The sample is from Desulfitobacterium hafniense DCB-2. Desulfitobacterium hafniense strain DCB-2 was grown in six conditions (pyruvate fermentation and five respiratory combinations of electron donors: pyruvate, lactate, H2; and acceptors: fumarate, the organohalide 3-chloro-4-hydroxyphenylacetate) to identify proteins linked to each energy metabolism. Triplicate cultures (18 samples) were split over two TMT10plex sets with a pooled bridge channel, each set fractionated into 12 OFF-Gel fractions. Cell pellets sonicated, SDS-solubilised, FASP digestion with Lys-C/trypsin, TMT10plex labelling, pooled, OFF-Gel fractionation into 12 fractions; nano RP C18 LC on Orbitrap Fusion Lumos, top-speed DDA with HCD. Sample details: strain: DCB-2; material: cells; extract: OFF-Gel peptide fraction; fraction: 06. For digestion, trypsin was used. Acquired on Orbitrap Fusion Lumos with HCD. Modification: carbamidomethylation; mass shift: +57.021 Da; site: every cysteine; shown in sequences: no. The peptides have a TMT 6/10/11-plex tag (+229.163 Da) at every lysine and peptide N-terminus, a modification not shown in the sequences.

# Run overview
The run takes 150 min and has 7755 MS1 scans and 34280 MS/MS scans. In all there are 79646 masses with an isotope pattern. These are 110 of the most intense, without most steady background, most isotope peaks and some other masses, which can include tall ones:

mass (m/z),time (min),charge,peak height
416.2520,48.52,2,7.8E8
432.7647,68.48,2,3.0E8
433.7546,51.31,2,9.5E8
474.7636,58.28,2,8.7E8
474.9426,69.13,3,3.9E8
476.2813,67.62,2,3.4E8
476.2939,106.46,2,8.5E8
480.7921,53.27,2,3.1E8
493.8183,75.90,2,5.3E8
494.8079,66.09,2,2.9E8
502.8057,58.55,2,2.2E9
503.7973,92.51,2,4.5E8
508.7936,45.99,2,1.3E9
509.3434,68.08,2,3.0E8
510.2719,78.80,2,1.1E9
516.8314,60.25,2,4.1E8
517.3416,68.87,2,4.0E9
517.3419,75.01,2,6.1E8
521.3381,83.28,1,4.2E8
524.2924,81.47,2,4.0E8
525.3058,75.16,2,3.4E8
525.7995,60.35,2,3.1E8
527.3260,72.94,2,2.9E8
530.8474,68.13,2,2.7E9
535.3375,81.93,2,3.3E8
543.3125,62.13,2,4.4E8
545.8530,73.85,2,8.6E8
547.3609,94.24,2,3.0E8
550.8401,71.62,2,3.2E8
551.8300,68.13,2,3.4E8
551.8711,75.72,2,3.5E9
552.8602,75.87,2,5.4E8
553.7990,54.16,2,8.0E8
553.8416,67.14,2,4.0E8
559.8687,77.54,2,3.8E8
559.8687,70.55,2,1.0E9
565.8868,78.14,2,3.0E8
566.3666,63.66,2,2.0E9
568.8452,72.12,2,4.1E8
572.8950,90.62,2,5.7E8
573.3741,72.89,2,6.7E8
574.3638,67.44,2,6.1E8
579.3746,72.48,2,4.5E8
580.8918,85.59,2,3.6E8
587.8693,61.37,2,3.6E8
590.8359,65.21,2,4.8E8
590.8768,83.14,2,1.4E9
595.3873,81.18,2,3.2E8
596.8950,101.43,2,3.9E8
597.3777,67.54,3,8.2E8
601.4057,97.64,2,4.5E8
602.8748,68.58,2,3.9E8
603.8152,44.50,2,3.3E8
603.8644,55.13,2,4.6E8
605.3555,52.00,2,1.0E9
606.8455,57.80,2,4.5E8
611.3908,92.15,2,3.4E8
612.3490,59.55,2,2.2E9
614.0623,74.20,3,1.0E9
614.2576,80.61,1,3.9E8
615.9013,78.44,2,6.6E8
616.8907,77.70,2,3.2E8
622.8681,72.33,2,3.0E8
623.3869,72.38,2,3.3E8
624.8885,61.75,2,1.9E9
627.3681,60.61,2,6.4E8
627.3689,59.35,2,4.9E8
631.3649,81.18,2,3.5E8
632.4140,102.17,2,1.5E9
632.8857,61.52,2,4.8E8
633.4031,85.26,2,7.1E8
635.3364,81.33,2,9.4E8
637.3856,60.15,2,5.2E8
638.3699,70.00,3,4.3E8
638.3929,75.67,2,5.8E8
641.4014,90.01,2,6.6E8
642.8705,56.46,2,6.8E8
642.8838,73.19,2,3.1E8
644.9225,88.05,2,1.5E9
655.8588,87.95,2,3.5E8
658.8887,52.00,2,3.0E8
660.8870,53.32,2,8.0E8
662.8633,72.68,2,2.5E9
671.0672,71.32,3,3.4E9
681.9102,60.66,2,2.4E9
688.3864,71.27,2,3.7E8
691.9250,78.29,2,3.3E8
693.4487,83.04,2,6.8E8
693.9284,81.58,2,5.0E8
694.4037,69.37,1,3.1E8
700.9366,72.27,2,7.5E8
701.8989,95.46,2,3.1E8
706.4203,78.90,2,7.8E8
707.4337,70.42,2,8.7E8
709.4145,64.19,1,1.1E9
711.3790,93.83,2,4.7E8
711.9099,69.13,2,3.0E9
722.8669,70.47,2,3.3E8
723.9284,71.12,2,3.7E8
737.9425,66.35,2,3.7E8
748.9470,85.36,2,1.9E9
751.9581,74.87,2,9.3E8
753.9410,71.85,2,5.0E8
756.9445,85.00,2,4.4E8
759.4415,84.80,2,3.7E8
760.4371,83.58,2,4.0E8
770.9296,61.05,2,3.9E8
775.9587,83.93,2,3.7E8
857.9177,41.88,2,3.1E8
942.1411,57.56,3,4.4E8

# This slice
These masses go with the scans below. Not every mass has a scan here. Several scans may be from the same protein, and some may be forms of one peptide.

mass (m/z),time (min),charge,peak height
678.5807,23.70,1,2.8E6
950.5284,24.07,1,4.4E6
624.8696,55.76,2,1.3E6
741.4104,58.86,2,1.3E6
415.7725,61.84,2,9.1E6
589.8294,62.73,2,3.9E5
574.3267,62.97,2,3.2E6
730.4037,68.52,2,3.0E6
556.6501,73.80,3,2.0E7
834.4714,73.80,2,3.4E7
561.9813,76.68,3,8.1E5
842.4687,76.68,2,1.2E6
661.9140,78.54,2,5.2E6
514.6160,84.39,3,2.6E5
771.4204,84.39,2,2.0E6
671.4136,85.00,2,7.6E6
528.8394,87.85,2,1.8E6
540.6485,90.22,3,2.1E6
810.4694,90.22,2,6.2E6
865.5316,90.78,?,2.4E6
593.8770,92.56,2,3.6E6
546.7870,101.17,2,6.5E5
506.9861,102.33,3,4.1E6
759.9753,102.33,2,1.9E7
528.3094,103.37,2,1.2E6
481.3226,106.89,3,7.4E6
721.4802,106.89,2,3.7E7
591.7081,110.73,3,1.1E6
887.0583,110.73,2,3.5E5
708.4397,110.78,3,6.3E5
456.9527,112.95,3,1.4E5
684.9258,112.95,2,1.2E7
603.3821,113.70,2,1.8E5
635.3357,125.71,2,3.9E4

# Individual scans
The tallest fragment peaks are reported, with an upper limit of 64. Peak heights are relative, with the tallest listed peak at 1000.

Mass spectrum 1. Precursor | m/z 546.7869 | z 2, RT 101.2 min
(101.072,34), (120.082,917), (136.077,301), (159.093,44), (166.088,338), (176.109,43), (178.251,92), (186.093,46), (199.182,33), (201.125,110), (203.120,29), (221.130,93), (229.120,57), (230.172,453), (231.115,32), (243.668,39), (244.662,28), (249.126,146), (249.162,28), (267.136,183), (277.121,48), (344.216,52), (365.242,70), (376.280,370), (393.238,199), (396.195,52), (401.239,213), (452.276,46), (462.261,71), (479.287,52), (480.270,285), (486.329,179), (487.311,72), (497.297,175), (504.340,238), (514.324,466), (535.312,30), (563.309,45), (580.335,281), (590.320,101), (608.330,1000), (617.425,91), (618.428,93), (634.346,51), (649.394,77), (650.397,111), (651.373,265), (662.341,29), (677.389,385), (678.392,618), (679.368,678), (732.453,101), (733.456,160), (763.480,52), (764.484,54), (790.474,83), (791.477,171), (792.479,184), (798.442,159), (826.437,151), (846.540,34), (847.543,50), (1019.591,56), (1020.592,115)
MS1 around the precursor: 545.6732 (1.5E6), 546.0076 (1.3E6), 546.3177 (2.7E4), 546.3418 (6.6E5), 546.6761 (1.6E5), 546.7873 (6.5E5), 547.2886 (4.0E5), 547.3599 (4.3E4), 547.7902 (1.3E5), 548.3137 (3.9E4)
Match: YSQAFTF (confidence 0.99)
Protein: tRNA-2-methylthio-N(6)-dimethylallyladenosine synthase (miaB, Q24X58)
Labelled peaks: 166.088 = y1, 267.136 = y2, 393.238 = b1, 480.270 = b2, 608.330 = b3, 679.368 = b4, 826.437 = b5, 249.126 = y2-H2O, 396.195 = y3-H2O, 462.261 = b2-H2O, 590.320 = b3-H2O, 662.341 = b4-NH3, 365.242 = a1, 452.276 = a2, 580.335 = a3, 651.373 = a4, 798.442 = a5, 101.072 = immonium Q, 120.082 = immonium F, 136.077 = immonium Y, 230.172 = whole tag

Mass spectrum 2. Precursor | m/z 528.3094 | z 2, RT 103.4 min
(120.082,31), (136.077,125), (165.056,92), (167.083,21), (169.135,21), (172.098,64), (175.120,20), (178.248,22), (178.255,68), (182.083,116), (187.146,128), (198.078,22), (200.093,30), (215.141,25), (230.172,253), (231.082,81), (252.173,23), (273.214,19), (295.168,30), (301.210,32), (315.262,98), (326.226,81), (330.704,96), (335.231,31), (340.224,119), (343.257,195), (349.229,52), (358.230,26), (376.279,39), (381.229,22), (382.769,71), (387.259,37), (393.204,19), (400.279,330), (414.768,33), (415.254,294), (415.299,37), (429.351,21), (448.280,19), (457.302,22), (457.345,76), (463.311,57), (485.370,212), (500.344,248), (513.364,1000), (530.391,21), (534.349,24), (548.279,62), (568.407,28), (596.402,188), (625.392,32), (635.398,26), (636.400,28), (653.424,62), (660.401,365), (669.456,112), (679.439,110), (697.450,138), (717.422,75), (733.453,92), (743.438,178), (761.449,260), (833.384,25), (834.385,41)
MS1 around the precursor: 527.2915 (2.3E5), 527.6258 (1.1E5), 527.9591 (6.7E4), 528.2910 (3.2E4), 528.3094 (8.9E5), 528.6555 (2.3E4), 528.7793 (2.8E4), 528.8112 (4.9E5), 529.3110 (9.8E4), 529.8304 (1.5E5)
Match: IGIM[+15.9949]TLY (confidence 0.99)
Protein: GTP-binding protein (Dhaf_4096, B8FTL3)
Labelled peaks: 182.083 = y1, 295.168 = y2, 343.257 = b1, 400.279 = b2, 513.364 = b3, 660.401 = b4, 761.449 = b5, 596.402 = b4-CH4SO, 697.450 = b5-CH4SO, 743.438 = b5-H2O, 315.262 = a1, 485.370 = a3, 733.453 = a5, 187.146 = int. TL-CO, 215.141 = int. TL, 136.077 = immonium Y, 230.172 = whole tag

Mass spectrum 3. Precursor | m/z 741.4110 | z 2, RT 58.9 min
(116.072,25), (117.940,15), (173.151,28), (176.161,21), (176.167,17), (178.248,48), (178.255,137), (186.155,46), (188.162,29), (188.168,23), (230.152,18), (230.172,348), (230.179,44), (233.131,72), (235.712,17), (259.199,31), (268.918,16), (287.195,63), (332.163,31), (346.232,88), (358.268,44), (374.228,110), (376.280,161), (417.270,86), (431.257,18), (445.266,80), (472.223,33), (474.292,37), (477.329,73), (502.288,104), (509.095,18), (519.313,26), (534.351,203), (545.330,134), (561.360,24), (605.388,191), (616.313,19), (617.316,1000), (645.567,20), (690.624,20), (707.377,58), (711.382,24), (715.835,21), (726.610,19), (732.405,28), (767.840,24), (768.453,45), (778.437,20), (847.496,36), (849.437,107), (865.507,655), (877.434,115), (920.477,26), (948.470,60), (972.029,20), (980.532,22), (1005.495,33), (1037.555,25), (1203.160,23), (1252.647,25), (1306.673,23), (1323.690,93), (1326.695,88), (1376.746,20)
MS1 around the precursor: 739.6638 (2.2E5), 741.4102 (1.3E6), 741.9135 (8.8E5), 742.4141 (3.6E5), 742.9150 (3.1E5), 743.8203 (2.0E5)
Match: GSAGN[+0.9840]PYAGTK (confidence 0.99)
Protein: Rubrerythrin (Dhaf_2235, B8FSQ7)
Labelled peaks: 376.280 = y1, 477.329 = y2, 534.351 = y3, 605.388 = y4, 768.453 = y5, 865.507 = y6, 980.532 = y7, 1037.555 = y8, 287.195 = b1, 374.228 = b2, 445.266 = b3, 502.288 = b4, 617.316 = b5, 877.434 = b7, 948.470 = b8, 1005.495 = b9, 358.268 = y1-H2O, 847.496 = y6-H2O, 259.199 = a1, 346.232 = a2, 417.270 = a3, 474.292 = a4, 849.437 = a7, 920.477 = a8, 732.405 = p-H2O^2, 332.163 = int. PYA, 230.172 = whole tag

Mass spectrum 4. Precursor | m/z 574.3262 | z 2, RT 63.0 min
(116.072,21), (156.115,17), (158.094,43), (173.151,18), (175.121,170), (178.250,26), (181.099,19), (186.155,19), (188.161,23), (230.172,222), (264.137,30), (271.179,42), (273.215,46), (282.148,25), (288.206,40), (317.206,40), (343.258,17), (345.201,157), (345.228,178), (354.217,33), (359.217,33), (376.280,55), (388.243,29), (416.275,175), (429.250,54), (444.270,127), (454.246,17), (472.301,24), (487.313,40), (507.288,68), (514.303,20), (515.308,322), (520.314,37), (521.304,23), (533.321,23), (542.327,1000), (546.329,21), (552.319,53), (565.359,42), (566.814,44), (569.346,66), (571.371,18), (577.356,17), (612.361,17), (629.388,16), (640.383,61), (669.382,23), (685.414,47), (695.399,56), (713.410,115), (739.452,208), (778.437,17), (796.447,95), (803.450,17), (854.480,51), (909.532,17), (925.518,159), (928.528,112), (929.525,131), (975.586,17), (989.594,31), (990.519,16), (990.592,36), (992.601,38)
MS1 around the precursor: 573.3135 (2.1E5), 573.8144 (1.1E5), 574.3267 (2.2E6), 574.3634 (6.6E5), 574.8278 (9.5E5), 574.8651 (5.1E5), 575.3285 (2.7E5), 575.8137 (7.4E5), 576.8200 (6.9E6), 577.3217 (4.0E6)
Match: DVAPTM[+15.9949]LR (confidence 0.99)
Protein: 2,3-bisphosphoglycerate-independent phosphoglycerate mutase (gpmI, B8FXW0)
Labelled peaks: 175.121 = y1, 288.206 = y2, 803.450 = y7, 345.201 = b1, 444.270 = b2, 515.308 = b3, 612.361 = b4, 713.410 = b5, 158.094 = y1-NH3, 271.179 = y2-NH3, 569.346 = y5-CH4SO, 640.383 = y6-CH4SO, 739.452 = y7-CH4SO, 695.399 = b5-H2O, 796.447 = b6-CH4SO, 909.532 = b7-CH4SO, 317.206 = a1, 416.275 = a2, 487.313 = a3, 685.414 = a5, 542.327 = p-CH4SO^2, 230.172 = whole tag

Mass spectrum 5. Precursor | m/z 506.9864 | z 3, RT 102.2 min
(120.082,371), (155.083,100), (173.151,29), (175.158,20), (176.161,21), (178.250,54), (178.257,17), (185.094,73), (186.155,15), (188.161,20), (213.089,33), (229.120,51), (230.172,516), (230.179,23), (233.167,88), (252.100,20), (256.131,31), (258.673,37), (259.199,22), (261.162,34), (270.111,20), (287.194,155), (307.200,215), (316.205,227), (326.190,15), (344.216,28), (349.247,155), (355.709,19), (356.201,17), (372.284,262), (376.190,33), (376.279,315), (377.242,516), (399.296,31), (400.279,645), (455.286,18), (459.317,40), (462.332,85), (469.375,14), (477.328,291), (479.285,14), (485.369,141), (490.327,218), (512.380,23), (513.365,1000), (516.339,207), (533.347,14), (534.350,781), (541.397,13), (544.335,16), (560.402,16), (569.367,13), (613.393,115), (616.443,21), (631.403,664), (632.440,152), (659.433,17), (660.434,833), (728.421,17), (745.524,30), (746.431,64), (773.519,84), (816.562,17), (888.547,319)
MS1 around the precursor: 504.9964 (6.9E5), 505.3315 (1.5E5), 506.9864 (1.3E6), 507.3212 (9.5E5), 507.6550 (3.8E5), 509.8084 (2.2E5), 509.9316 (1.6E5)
Match: GIIFIDPGTK (confidence 0.99)
Protein: Large ribosomal subunit assembly factor BipA (bipA, B8FWE0)
Labelled peaks: 376.279 = y1, 477.328 = y2, 534.350 = y3, 631.403 = y4, 316.205 = y4^2, 746.431 = y5, 287.194 = b1, 400.279 = b2, 513.365 = b3, 660.434 = b4, 773.519 = b5, 888.547 = b6, 459.317 = y2-H2O, 516.339 = y3-H2O, 258.673 = y3-H2O^2, 613.393 = y4-H2O, 307.200 = y4-H2O^2, 728.421 = y5-H2O, 259.199 = a1, 372.284 = a2, 485.369 = a3, 632.440 = a4, 745.524 = a5, 155.083 = int. PG, 185.094 = int. DP-CO, 213.089 = int. DP, 229.120 = int. ID, 233.167 = int. IF-CO, 256.131 = int. PGT, 261.162 = int. IF, 270.111 = int. DPG, 376.190 = int. FID, 120.082 = immonium F, 230.172 = whole tag

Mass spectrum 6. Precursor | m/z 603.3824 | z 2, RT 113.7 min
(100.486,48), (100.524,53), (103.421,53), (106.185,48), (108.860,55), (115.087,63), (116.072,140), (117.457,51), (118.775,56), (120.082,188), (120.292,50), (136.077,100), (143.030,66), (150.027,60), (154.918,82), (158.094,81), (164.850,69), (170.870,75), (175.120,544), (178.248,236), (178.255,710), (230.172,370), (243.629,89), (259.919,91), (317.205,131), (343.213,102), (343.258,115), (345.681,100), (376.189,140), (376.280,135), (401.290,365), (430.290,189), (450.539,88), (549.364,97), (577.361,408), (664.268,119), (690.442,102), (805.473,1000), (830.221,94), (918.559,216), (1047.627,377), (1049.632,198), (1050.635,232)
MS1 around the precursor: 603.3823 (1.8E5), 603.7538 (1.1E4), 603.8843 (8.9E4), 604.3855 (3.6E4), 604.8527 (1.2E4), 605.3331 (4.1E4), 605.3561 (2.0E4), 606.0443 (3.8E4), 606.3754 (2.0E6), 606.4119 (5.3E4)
Match: SLFIDLIR (confidence 0.99)
Protein: Transcriptional regulator, PadR-like family (Dhaf_3110, B8G072)
Labelled peaks: 175.120 = y1, 401.290 = y3, 317.205 = b1, 430.290 = b2, 577.361 = b3, 690.442 = b4, 805.473 = b5, 918.559 = b6, 158.094 = y1-NH3, 549.364 = a3, 376.189 = int. FID, 120.082 = immonium F, 230.172 = whole tag

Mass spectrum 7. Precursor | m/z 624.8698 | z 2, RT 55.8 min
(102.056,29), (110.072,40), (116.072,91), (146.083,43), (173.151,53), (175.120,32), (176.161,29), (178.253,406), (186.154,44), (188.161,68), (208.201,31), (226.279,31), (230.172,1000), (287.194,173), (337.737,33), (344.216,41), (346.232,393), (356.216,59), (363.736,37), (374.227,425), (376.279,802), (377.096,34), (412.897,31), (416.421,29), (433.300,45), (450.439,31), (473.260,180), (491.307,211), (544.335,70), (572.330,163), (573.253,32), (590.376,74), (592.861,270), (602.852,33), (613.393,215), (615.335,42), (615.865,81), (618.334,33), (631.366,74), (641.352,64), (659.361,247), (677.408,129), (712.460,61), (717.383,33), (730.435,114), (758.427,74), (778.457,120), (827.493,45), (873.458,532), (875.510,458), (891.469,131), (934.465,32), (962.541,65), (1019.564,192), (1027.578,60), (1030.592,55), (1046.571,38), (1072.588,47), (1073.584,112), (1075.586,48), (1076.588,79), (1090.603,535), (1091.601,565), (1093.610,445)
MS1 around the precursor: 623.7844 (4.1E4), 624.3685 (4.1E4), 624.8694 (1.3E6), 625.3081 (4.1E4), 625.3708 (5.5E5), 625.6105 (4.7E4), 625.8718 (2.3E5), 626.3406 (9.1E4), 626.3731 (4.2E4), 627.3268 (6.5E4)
Match: GSPTSVN[+0.9840]K (confidence 0.99)
Protein: Electron transfer flavoprotein small subunit (Dhaf_2776, B8FX81)
Labelled peaks: 376.279 = y1, 491.307 = y2, 590.376 = y3, 677.408 = y4, 778.457 = y5, 875.510 = y6, 962.541 = y7, 287.194 = b1, 374.227 = b2, 572.330 = b4, 659.361 = b5, 758.427 = b6, 873.458 = b7, 473.260 = y7-NH3^2, 356.216 = b2-H2O, 641.352 = b5-H2O, 346.232 = a2, 544.335 = a4, 631.366 = a5, 730.435 = a6, 615.865 = p-H2O^2, 230.172 = whole tag

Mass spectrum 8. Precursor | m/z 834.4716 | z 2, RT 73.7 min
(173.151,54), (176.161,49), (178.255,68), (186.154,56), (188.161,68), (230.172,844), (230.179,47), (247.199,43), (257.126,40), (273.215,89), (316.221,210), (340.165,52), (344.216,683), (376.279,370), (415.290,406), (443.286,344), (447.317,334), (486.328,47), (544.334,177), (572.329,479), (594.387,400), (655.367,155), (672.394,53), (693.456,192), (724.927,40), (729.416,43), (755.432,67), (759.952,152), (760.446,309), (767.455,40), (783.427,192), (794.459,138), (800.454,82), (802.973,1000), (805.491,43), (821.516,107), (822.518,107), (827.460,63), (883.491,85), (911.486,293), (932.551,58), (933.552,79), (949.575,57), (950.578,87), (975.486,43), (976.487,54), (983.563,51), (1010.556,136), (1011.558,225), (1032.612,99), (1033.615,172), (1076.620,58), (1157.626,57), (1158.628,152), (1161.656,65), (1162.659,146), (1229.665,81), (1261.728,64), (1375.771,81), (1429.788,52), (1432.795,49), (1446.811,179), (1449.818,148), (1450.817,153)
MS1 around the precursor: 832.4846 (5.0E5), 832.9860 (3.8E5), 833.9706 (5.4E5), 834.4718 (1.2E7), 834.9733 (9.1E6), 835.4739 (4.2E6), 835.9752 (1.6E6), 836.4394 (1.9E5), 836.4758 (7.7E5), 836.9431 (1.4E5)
Match: NVEM[+15.9949]QQVFAK (confidence 0.99)
Protein: Rubrerythrin (Dhaf_2235, B8FSQ7)
Labelled peaks: 376.279 = y1, 447.317 = y2, 594.387 = y3, 693.456 = y4, 821.516 = y5, 949.575 = y6, 344.216 = b1, 443.286 = b2, 572.329 = b3, 975.486 = b6, 932.551 = y6-NH3, 1032.612 = y7-CH4SO, 1161.656 = y8-CH4SO, 655.367 = b4-CH4SO, 783.427 = b5-CH4SO, 911.486 = b6-CH4SO, 1010.556 = b7-CH4SO, 1157.626 = b8-CH4SO, 316.221 = a1, 415.290 = a2, 544.334 = a3, 230.172 = whole tag, 822.518 = y5 isotope

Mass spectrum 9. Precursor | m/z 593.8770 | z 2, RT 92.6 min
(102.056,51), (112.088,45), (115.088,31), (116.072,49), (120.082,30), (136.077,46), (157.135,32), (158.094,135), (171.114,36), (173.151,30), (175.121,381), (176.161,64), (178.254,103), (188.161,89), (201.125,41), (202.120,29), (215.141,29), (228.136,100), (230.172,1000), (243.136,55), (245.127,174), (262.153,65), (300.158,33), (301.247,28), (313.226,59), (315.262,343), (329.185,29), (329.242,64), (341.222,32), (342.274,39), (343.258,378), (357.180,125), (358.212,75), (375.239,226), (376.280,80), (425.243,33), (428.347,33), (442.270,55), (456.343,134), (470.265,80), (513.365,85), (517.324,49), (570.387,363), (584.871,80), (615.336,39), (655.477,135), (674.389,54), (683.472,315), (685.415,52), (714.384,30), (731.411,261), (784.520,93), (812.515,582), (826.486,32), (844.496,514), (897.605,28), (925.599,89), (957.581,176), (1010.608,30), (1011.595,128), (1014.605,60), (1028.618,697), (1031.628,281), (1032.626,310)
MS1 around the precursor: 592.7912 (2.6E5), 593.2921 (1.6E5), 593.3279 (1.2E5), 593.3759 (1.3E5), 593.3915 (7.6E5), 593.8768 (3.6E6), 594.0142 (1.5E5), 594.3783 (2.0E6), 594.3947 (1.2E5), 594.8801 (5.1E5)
Match: IIGGLELSR (confidence 0.99)
Protein: Probable glycine dehydrogenase (decarboxylating) subunit 1 (gcvPA, B8FT31)
Labelled peaks: 175.121 = y1, 262.153 = y2, 375.239 = y3, 674.389 = y6, 731.411 = y7, 844.496 = y8, 343.258 = b1, 456.343 = b2, 513.365 = b3, 570.387 = b4, 683.472 = b5, 812.515 = b6, 925.599 = b7, 158.094 = y1-NH3, 245.127 = y2-NH3, 358.212 = y3-NH3, 329.185 = y6-NH3^2, 714.384 = y7-NH3, 826.486 = y8-H2O, 315.262 = a1, 428.347 = a2, 655.477 = a5, 784.520 = a6, 897.605 = a7, 584.871 = p-H2O^2, 171.114 = int. IG, 201.125 = int. LS, 215.141 = int. LE-CO, 228.136 = int. IGG, 243.136 = int. LE, 300.158 = int. GLE, 341.222 = int. IGGL, 357.180 = int. GGLE, 102.056 = immonium E, 112.088 = immonium R-NH3, 230.172 = whole tag

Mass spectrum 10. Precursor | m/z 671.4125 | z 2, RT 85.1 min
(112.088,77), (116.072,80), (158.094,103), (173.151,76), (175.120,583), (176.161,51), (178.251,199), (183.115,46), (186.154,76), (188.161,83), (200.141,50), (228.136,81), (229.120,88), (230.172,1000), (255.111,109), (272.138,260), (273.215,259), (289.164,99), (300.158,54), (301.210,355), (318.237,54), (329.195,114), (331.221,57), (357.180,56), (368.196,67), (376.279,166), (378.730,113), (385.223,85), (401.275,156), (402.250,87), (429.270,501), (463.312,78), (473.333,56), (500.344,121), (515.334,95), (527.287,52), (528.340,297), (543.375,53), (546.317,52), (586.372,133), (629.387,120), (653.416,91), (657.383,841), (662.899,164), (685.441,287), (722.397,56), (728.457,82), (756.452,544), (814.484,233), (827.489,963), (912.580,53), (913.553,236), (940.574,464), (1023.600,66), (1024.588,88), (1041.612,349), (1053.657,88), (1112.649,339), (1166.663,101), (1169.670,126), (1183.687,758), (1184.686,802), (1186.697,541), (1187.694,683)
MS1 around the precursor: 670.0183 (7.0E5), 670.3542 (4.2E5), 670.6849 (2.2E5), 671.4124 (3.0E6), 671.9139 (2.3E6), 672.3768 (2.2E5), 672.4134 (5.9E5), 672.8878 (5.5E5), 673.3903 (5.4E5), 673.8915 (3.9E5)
Match: AQVEVALLNR (confidence 0.99)
Protein: Ribosome-binding ATPase YchF (ychF, B8G0J5)
Labelled peaks: 175.120 = y1, 289.164 = y2, 402.250 = y3, 515.334 = y4, 586.372 = y5, 685.441 = y6, 814.484 = y7, 913.553 = y8, 1041.612 = y9, 301.210 = b1, 429.270 = b2, 528.340 = b3, 657.383 = b4, 756.452 = b5, 827.489 = b6, 940.574 = b7, 1053.657 = b8, 158.094 = y1-NH3, 272.138 = y2-NH3, 385.223 = y3-NH3, 1023.600 = y9-H2O, 1024.588 = y9-NH3, 273.215 = a1, 401.275 = a2, 500.344 = a3, 629.387 = a4, 728.457 = a5, 912.580 = a7, 662.899 = p-NH3^2, 200.141 = int. QV-CO, 228.136 = int. QV, 229.120 = int. VE, 300.158 = int. EVA, 357.180 = int. QVE, 112.088 = immonium R-NH3, 230.172 = whole tag

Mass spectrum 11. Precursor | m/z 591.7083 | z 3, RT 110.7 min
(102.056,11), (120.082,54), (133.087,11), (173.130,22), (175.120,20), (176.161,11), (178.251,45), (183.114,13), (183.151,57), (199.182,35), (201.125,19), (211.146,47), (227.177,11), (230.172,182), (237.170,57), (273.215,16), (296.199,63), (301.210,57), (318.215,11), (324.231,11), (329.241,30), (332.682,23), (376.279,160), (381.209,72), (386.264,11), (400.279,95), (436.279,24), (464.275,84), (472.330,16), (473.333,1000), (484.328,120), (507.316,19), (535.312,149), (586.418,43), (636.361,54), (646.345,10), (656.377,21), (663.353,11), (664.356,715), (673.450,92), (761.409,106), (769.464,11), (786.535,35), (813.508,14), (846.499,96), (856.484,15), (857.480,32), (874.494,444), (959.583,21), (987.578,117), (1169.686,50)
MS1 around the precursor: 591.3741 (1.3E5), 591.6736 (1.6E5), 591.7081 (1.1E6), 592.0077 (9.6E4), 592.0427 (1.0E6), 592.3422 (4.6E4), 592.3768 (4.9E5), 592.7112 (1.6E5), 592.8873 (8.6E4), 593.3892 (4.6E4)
Match: AYAEPLLISIPK (confidence 0.99)
Protein: Phosphoribulokinase/uridine kinase (Dhaf_3054, B8G016)
Labelled peaks: 376.279 = y1, 473.333 = y2, 237.170 = y2^2, 586.418 = y3, 673.450 = y4, 786.535 = y5, 301.210 = b1, 464.275 = b2, 535.312 = b3, 664.356 = b4, 761.409 = b5, 874.494 = b6, 987.578 = b7, 646.345 = b4-H2O, 856.484 = b6-H2O, 1169.686 = b9-H2O, 273.215 = a1, 436.279 = a2, 507.316 = a3, 636.361 = a4, 846.499 = a6, 959.583 = a7, 173.130 = int. IS-CO, 183.114 = int. IS-H2O, 183.151 = int. PL-CO, 199.182 = int. LL-CO, 201.125 = int. IS, 211.146 = int. PL, 227.177 = int. LL, 324.231 = int. PLL, 102.056 = immonium E, 230.172 = whole tag

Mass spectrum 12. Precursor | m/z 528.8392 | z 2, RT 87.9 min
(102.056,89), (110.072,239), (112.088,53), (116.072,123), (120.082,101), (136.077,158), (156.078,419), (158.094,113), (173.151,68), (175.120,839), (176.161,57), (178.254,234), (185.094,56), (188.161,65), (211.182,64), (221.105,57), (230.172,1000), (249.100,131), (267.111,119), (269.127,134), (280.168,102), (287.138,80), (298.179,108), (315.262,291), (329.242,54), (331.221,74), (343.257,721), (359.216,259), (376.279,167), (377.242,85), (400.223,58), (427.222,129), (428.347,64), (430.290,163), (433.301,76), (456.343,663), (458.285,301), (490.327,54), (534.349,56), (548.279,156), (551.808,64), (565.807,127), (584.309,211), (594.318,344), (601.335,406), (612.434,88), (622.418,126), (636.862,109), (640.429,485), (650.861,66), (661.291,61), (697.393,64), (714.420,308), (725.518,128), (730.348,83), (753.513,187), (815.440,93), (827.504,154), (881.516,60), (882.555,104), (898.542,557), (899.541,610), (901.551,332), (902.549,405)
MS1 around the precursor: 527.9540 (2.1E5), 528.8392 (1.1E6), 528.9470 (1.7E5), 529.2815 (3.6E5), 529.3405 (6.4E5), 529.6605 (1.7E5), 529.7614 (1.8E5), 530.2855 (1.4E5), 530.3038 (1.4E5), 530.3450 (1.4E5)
Match: LLPSLER (confidence 0.98)
Protein: Phosphoribulokinase/uridine kinase (Dhaf_3054, B8G016)
Labelled peaks: 175.120 = y1, 601.335 = y5, 714.420 = y6, 343.257 = b1, 456.343 = b2, 640.429 = b4, 753.513 = b5, 882.555 = b6, 158.094 = y1-NH3, 287.138 = y2-NH3, 400.223 = y3-NH3, 584.309 = y5-NH3, 697.393 = y6-NH3, 622.418 = b4-H2O, 315.262 = a1, 428.347 = a2, 612.434 = a4, 725.518 = a5, 280.168 = int. LPS-H2O, 298.179 = int. LPS, 427.222 = int. PSLE, 102.056 = immonium E, 112.088 = immonium R-NH3, 230.172 = whole tag

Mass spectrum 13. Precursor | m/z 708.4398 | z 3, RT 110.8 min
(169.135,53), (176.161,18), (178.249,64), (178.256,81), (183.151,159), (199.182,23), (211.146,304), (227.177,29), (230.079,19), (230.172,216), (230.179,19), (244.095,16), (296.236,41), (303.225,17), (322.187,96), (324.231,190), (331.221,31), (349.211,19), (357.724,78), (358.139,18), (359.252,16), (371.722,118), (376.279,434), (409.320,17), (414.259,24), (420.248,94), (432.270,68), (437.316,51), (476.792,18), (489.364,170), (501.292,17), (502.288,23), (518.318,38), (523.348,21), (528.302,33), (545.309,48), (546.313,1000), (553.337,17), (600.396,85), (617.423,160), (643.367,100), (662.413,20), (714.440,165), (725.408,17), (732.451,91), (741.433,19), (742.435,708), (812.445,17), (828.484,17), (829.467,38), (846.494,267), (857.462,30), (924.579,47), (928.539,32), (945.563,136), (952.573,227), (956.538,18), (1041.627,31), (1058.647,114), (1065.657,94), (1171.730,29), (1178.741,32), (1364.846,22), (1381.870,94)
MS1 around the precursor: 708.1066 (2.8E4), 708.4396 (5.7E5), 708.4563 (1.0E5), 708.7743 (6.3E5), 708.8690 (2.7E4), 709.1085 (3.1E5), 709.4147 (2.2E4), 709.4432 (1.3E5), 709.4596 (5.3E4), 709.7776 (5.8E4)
Match: TTNPVPLILVNDQLK (confidence 0.99)
Protein: 2,3-bisphosphoglycerate-independent phosphoglycerate mutase (gpmI, B8FXW0)
Labelled peaks: 376.279 = y1, 489.364 = y2, 617.423 = y3, 732.451 = y4, 846.494 = y5, 945.563 = y6, 1058.647 = y7, 1171.730 = y8, 1381.870 = y10, 331.221 = b1, 432.270 = b2, 546.313 = b3, 643.367 = b4, 742.435 = b5, 952.573 = b7, 1065.657 = b8, 1178.741 = b9, 359.252 = y1-NH3, 600.396 = y3-NH3, 714.440 = y4-H2O, 357.724 = y4-H2O^2, 828.484 = y5-H2O, 829.467 = y5-NH3, 928.539 = y6-NH3, 1041.627 = y7-NH3, 1364.846 = y10-NH3, 414.259 = b2-H2O, 528.302 = b3-H2O, 725.408 = b5-NH3, 303.225 = a1, 518.318 = a3, 924.579 = a7, 183.151 = int. PL-CO, 199.182 = int. LI-CO, 211.146 = int. PL, 227.177 = int. LI, 230.079 = int. ND, 244.095 = int. DQ, 324.231 = int. PLI, 358.139 = int. NDQ, 437.316 = int. PLIL, 230.172 = whole tag

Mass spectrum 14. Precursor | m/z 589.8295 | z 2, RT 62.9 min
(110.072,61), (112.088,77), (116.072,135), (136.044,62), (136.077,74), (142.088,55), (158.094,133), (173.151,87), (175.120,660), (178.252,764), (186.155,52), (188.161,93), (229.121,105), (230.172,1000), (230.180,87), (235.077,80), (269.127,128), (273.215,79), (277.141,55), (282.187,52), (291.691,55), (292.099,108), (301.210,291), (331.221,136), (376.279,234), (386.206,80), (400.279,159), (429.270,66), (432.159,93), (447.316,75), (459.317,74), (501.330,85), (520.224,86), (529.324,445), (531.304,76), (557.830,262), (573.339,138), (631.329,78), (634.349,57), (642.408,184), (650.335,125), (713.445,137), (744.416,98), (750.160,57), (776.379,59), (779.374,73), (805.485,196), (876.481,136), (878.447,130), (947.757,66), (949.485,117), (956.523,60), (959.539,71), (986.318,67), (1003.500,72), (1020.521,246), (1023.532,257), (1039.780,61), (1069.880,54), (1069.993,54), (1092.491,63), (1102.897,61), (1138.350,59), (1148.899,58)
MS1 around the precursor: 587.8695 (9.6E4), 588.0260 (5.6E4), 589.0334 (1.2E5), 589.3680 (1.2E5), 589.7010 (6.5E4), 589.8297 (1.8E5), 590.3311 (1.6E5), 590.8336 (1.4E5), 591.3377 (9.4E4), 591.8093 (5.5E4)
Match: AVEIAM[+31.9898]QR (confidence 0.90)
Protein: Aspartokinase (Dhaf_3659, B8FQY9)
Labelled peaks: 175.120 = y1, 269.127 = y4^2, 650.335 = y5, 779.374 = y6, 878.447 = y7, 301.210 = b1, 400.279 = b2, 529.324 = b3, 642.408 = b4, 713.445 = b5, 876.481 = b6, 158.094 = y1-NH3, 520.224 = y4-NH3, 273.215 = a1, 501.330 = a3, 112.088 = immonium R-NH3, 230.172 = whole tag

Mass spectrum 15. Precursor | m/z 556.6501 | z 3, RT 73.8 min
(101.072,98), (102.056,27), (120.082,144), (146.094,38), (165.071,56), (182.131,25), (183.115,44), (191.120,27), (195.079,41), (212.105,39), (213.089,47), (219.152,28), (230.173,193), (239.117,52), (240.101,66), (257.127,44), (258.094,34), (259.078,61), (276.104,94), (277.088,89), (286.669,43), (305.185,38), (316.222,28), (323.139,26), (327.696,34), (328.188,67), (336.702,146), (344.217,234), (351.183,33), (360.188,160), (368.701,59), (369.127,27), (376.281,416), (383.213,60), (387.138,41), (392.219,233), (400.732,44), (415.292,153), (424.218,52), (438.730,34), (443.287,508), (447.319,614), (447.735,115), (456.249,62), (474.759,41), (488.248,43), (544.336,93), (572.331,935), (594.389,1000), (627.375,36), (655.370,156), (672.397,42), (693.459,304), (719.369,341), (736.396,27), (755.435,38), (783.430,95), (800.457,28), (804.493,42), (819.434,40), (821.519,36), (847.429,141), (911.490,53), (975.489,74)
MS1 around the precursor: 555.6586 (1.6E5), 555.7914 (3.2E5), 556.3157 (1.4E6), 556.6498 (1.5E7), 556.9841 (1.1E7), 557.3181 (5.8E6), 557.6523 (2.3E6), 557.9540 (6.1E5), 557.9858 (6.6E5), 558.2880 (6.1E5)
Same neutral mass as scan 8, in a different charge state and at about the same time. The peaks in common include scan 8's b2, b3, b6, y1, y2, y3, y4 and y5.
Match: NVEM[+15.9949]QQVFAK (confidence 0.99)
Protein: Rubrerythrin (Dhaf_2235, B8FSQ7)
Labelled peaks: 376.281 = y1, 447.319 = y2, 594.389 = y3, 693.459 = y4, 821.519 = y5, 344.217 = b1, 443.287 = b2, 572.331 = b3, 719.369 = b4, 847.429 = b5, 975.489 = b6, 804.493 = y5-NH3, 655.370 = b4-CH4SO, 783.430 = b5-CH4SO, 911.490 = b6-CH4SO, 316.222 = a1, 415.292 = a2, 544.336 = a3, 819.434 = a5, 257.127 = int. QQ, 259.078 = int. EM[+15.9949]-H2O, 276.104 = int. M[+15.9949]Q, 277.088 = int. EM[+15.9949], 101.072 = immonium Q, 102.056 = immonium E, 120.082 = immonium F, 230.173 = whole tag

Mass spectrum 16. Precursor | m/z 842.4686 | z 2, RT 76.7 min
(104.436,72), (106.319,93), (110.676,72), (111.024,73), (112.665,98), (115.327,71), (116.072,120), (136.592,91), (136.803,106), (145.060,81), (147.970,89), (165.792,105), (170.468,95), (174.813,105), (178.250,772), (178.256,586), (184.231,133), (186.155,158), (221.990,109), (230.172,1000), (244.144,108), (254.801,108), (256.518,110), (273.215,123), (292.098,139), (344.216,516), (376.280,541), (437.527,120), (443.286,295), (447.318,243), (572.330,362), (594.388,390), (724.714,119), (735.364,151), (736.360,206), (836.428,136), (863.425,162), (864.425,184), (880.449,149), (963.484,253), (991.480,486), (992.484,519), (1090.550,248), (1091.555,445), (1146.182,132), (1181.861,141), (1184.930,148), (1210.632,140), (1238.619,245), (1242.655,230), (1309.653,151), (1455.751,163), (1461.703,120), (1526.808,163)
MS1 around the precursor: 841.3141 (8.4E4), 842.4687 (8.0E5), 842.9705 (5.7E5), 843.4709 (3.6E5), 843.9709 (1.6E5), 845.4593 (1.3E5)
Against scan 8, the neutral mass is about 15.99 Da heavier. The peaks in common include that scan's b1, b2, b3, y1, y2 and y3. Moved by the same mass: that scan's b6 to 991.480.
Match: NVEM[+31.9898]QQVFAK (confidence 0.90)
Protein: Rubrerythrin (Dhaf_2235, B8FSQ7)
Labelled peaks: 376.280 = y1, 447.318 = y2, 594.388 = y3, 344.216 = b1, 443.286 = b2, 572.330 = b3, 735.364 = b4, 863.425 = b5, 991.480 = b6, 1090.550 = b7, 963.484 = a6, 230.172 = whole tag, 992.484 = b6 isotope

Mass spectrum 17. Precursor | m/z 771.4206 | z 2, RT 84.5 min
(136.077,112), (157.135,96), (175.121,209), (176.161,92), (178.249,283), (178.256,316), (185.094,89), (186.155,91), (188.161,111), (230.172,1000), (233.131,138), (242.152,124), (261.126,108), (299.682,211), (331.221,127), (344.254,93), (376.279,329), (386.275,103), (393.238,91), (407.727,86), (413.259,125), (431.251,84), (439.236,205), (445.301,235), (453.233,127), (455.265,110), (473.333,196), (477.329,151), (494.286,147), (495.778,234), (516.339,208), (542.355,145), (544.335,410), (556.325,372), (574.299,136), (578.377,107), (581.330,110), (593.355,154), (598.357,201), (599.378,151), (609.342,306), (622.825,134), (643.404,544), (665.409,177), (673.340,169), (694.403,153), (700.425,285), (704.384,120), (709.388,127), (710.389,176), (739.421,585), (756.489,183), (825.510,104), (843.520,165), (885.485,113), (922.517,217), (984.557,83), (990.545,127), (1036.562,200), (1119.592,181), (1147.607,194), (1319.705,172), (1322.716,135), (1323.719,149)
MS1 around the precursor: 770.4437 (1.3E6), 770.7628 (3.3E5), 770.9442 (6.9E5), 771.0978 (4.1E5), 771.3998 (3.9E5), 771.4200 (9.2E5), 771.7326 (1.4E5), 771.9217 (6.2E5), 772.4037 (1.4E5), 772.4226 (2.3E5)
Match: TYVTLDNLM[+15.9949]AR (confidence 0.90)
Protein: GTP-binding protein (Dhaf_4096, B8FTL3)
Labelled peaks: 175.121 = y1, 331.221 = b1, 494.286 = b2, 593.355 = b3, 694.403 = b4, 922.517 = b6, 1036.562 = b7, 556.325 = y5-CH4SO, 885.485 = y8-CH4SO, 984.557 = y9-CH4SO, 739.421 = p-CH4SO^2, 136.077 = immonium Y, 230.172 = whole tag

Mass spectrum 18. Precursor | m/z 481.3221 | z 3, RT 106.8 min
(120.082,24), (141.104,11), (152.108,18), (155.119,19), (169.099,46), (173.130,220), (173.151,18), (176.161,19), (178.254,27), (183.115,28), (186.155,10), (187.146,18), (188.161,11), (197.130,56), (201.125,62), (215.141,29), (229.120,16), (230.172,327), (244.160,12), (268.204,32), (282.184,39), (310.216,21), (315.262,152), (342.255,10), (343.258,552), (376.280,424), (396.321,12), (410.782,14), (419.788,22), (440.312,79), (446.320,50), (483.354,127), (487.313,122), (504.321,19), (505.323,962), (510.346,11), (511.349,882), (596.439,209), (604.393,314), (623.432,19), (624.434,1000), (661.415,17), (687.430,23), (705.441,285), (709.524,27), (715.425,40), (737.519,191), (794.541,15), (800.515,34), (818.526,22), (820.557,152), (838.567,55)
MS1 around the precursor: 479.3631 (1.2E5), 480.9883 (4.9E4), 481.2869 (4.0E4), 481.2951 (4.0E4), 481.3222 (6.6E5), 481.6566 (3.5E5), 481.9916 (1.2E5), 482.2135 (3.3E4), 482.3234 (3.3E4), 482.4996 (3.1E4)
Match: LPALLTVEK (confidence 0.99)
Protein: Electron transfer flavoprotein small subunit (Dhaf_2776, B8FX81)
Labelled peaks: 376.280 = y1, 505.323 = y2, 604.393 = y3, 705.441 = y4, 818.526 = y5, 343.258 = b1, 440.312 = b2, 511.349 = b3, 624.434 = b4, 737.519 = b5, 838.567 = b6, 487.313 = y2-H2O, 244.160 = y2-H2O^2, 687.430 = y4-H2O, 800.515 = y5-H2O, 820.557 = b6-H2O, 315.262 = a1, 483.354 = a3, 596.439 = a4, 709.524 = a5, 141.104 = int. PA-CO, 169.099 = int. PA, 173.130 = int. TV-CO, 183.115 = int. TV-H2O, 187.146 = int. LT-CO, 197.130 = int. LT-H2O, 201.125 = int. TV, 215.141 = int. LT, 229.120 = int. VE, 282.184 = int. PAL, 230.172 = whole tag

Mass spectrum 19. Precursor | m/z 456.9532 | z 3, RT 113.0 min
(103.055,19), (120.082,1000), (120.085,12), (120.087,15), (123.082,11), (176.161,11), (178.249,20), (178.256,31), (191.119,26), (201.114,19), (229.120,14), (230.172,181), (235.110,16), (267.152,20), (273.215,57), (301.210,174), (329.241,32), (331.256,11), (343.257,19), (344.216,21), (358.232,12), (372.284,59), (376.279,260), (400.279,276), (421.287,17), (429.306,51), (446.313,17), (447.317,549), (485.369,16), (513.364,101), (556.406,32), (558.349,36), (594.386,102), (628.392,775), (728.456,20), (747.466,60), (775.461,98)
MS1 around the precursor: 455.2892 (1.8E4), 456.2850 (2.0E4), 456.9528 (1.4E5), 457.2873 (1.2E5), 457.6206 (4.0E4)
Match: AVLDFFAK (confidence 0.99)
Protein: MarR family transcriptional regulator (Dhaf_2006, B8FRC8)
Labelled peaks: 376.279 = y1, 447.317 = y2, 594.386 = y3, 301.210 = b1, 400.279 = b2, 513.364 = b3, 628.392 = b4, 775.461 = b5, 429.306 = y2-H2O, 273.215 = a1, 372.284 = a2, 485.369 = a3, 747.466 = a5, 229.120 = int. LD, 120.082 = immonium F, 230.172 = whole tag

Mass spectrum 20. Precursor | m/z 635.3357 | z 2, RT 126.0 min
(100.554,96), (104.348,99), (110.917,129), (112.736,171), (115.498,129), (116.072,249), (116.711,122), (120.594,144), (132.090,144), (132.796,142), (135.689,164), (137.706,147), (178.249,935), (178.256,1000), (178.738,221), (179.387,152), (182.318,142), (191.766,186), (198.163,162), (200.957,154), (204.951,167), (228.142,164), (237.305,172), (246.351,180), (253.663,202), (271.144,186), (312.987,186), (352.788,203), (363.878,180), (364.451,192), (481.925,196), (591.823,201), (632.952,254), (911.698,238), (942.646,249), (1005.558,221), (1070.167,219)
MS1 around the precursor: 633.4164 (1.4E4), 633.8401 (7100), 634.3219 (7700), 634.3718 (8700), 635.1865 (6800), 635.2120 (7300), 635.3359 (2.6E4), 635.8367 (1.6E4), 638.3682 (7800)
Match: unidentified

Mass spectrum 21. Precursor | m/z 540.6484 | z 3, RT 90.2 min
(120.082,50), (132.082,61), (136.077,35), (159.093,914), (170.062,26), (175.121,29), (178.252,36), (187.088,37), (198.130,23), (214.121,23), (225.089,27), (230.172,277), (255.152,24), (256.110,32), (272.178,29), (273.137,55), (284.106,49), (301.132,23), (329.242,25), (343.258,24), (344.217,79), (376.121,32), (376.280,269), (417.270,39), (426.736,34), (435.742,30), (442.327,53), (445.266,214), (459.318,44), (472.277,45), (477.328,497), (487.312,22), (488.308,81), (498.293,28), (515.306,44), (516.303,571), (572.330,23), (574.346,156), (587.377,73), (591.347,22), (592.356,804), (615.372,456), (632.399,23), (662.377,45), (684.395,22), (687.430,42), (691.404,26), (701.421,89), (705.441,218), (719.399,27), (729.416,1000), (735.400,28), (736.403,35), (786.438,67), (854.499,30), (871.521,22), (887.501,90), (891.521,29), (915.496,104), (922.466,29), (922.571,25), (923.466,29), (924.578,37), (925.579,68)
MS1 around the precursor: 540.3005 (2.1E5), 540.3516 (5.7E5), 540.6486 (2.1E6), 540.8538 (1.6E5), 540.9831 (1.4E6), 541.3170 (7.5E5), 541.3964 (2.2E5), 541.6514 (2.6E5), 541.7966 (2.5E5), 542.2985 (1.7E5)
Match: NTAVNWLDTK (confidence 0.99)
Protein: Large ribosomal subunit assembly factor BipA (bipA, B8FWE0)
Labelled peaks: 376.280 = y1, 477.328 = y2, 592.356 = y3, 705.441 = y4, 891.521 = y5, 344.217 = b1, 445.266 = b2, 516.303 = b3, 615.372 = b4, 729.416 = b5, 915.496 = b6, 459.318 = y2-H2O, 574.346 = y3-H2O, 687.430 = y4-H2O, 498.293 = b3-H2O, 417.270 = a2, 488.308 = a3, 587.377 = a4, 701.421 = a5, 887.501 = a6, 214.121 = int. VN, 273.137 = int. NW-CO, 301.132 = int. NW, 159.093 = immonium W, 230.172 = whole tag

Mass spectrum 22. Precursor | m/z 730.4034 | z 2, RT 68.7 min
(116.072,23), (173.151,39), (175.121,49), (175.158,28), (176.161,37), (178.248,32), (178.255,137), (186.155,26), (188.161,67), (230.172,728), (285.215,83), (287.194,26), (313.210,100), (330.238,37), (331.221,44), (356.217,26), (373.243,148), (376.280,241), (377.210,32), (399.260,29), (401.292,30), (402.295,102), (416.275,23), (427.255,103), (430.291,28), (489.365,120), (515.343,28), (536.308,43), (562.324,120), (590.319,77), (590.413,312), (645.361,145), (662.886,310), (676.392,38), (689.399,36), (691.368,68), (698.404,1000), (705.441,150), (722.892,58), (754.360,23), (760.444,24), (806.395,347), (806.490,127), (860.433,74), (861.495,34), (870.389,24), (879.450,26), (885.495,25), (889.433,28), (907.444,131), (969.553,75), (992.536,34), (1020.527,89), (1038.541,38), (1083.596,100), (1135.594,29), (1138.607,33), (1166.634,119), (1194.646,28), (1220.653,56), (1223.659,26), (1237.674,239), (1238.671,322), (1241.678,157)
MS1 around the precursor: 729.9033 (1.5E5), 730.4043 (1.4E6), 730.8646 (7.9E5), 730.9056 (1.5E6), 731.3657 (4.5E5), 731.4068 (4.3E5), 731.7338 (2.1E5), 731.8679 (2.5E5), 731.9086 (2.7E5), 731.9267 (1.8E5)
Match: M[+15.9949]NYTDTLK (confidence 0.99)
Protein: AAA ATPase (Dhaf_2042, B8FRU1)
Labelled peaks: 376.280 = y1, 489.365 = y2, 590.413 = y3, 705.441 = y4, 806.490 = y5, 969.553 = y6, 1083.596 = y7, 377.210 = b1, 870.389 = b5, 427.255 = b2-CH4SO, 590.319 = b3-CH4SO, 691.368 = b4-CH4SO, 806.395 = b5-CH4SO, 907.444 = b6-CH4SO, 1020.527 = b7-CH4SO, 698.404 = p-CH4SO^2, 230.172 = whole tag

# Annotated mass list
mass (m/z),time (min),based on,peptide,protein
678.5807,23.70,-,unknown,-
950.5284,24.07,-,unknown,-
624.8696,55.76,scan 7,GSPTSVN[+0.9840]K,Electron transfer flavoprotein small subunit (B8FX81)
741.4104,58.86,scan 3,GSAGN[+0.9840]PYAGTK,Rubrerythrin (B8FSQ7)
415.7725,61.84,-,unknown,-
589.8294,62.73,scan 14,AVEIAM[+31.9898]QR,Aspartokinase (B8FQY9)
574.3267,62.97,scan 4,DVAPTM[+15.9949]LR,gpmI
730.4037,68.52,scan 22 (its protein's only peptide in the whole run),M[+15.9949]NYTDTLK,AAA ATPase (B8FRU1) (rests on one peptide)
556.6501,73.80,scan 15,NVEM[+15.9949]QQVFAK,Rubrerythrin (B8FSQ7)
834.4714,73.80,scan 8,NVEM[+15.9949]QQVFAK,Rubrerythrin (B8FSQ7)
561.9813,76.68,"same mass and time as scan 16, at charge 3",NVEM[+31.9898]QQVFAK,Rubrerythrin (B8FSQ7)
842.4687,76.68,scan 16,NVEM[+31.9898]QQVFAK,Rubrerythrin (B8FSQ7)
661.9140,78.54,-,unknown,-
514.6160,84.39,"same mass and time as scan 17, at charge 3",TYVTLDNLM[+15.9949]AR,GTP-binding protein (B8FTL3)
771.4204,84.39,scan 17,TYVTLDNLM[+15.9949]AR,GTP-binding protein (B8FTL3)
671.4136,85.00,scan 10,AQVEVALLNR,ychF
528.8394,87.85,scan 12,LLPSLER,Phosphoribulokinase/uridine kinase (B8G016)
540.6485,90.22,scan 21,NTAVNWLDTK,bipA
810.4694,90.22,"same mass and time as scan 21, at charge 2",NTAVNWLDTK,bipA
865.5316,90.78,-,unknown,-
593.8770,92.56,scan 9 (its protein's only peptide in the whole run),IIGGLELSR,gcvPA (rests on one peptide)
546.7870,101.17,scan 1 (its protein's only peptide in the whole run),YSQAFTF,miaB (rests on one peptide)
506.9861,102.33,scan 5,GIIFIDPGTK,bipA
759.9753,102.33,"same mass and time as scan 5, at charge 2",GIIFIDPGTK,bipA
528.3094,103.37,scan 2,IGIM[+15.9949]TLY,GTP-binding protein (B8FTL3)
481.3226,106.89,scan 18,LPALLTVEK,Electron transfer flavoprotein small subunit (B8FX81)
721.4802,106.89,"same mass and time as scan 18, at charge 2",LPALLTVEK,Electron transfer flavoprotein small subunit (B8FX81)
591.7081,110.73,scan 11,AYAEPLLISIPK,Phosphoribulokinase/uridine kinase (B8G016)
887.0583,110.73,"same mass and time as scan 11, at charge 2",AYAEPLLISIPK,Phosphoribulokinase/uridine kinase (B8G016)
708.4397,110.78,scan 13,TTNPVPLILVNDQLK,gpmI
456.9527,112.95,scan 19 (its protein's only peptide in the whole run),AVLDFFAK,MarR family transcriptional regulator (B8FRC8) (rests on one peptide)
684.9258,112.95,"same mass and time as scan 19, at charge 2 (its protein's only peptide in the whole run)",AVLDFFAK,MarR family transcriptional regulator (B8FRC8) (rests on one peptide)
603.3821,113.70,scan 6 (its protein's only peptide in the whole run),SLFIDLIR,"Transcriptional regulator, PadR-like family (B8G072) (rests on one peptide)"
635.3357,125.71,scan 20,unknown,-

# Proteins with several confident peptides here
- Scans 2 and 17: 2 peptides of GTP-binding protein (Dhaf_4096, B8FTL3). These scans cover residues 46-56 and 124-130 of its 408 residues.
- Scans 3, 8, 15 and 16: 2 peptides of Rubrerythrin (Dhaf_2235, B8FSQ7). These scans cover residues 212-222 and 342-351 of its 392 residues.
- Scans 4 and 13: 2 peptides of 2,3-bisphosphoglycerate-independent phosphoglycerate mutase (gpmI, B8FXW0). These scans cover residues 461-475 and 487-494 of its 511 residues.
- Scans 5 and 21: 2 peptides of Large ribosomal subunit assembly factor BipA (bipA, B8FWE0). These scans cover residues 61-70 and 508-517 of its 610 residues.
- Scans 7 and 18: 2 peptides of Electron transfer flavoprotein small subunit (Dhaf_2776, B8FX81). These scans cover residues 175-183 and 223-230 of its 277 residues.
- Scans 11 and 12: 2 peptides of Phosphoribulokinase/uridine kinase (Dhaf_3054, B8G016). These scans cover residues 318-324 and 410-421 of its 462 residues.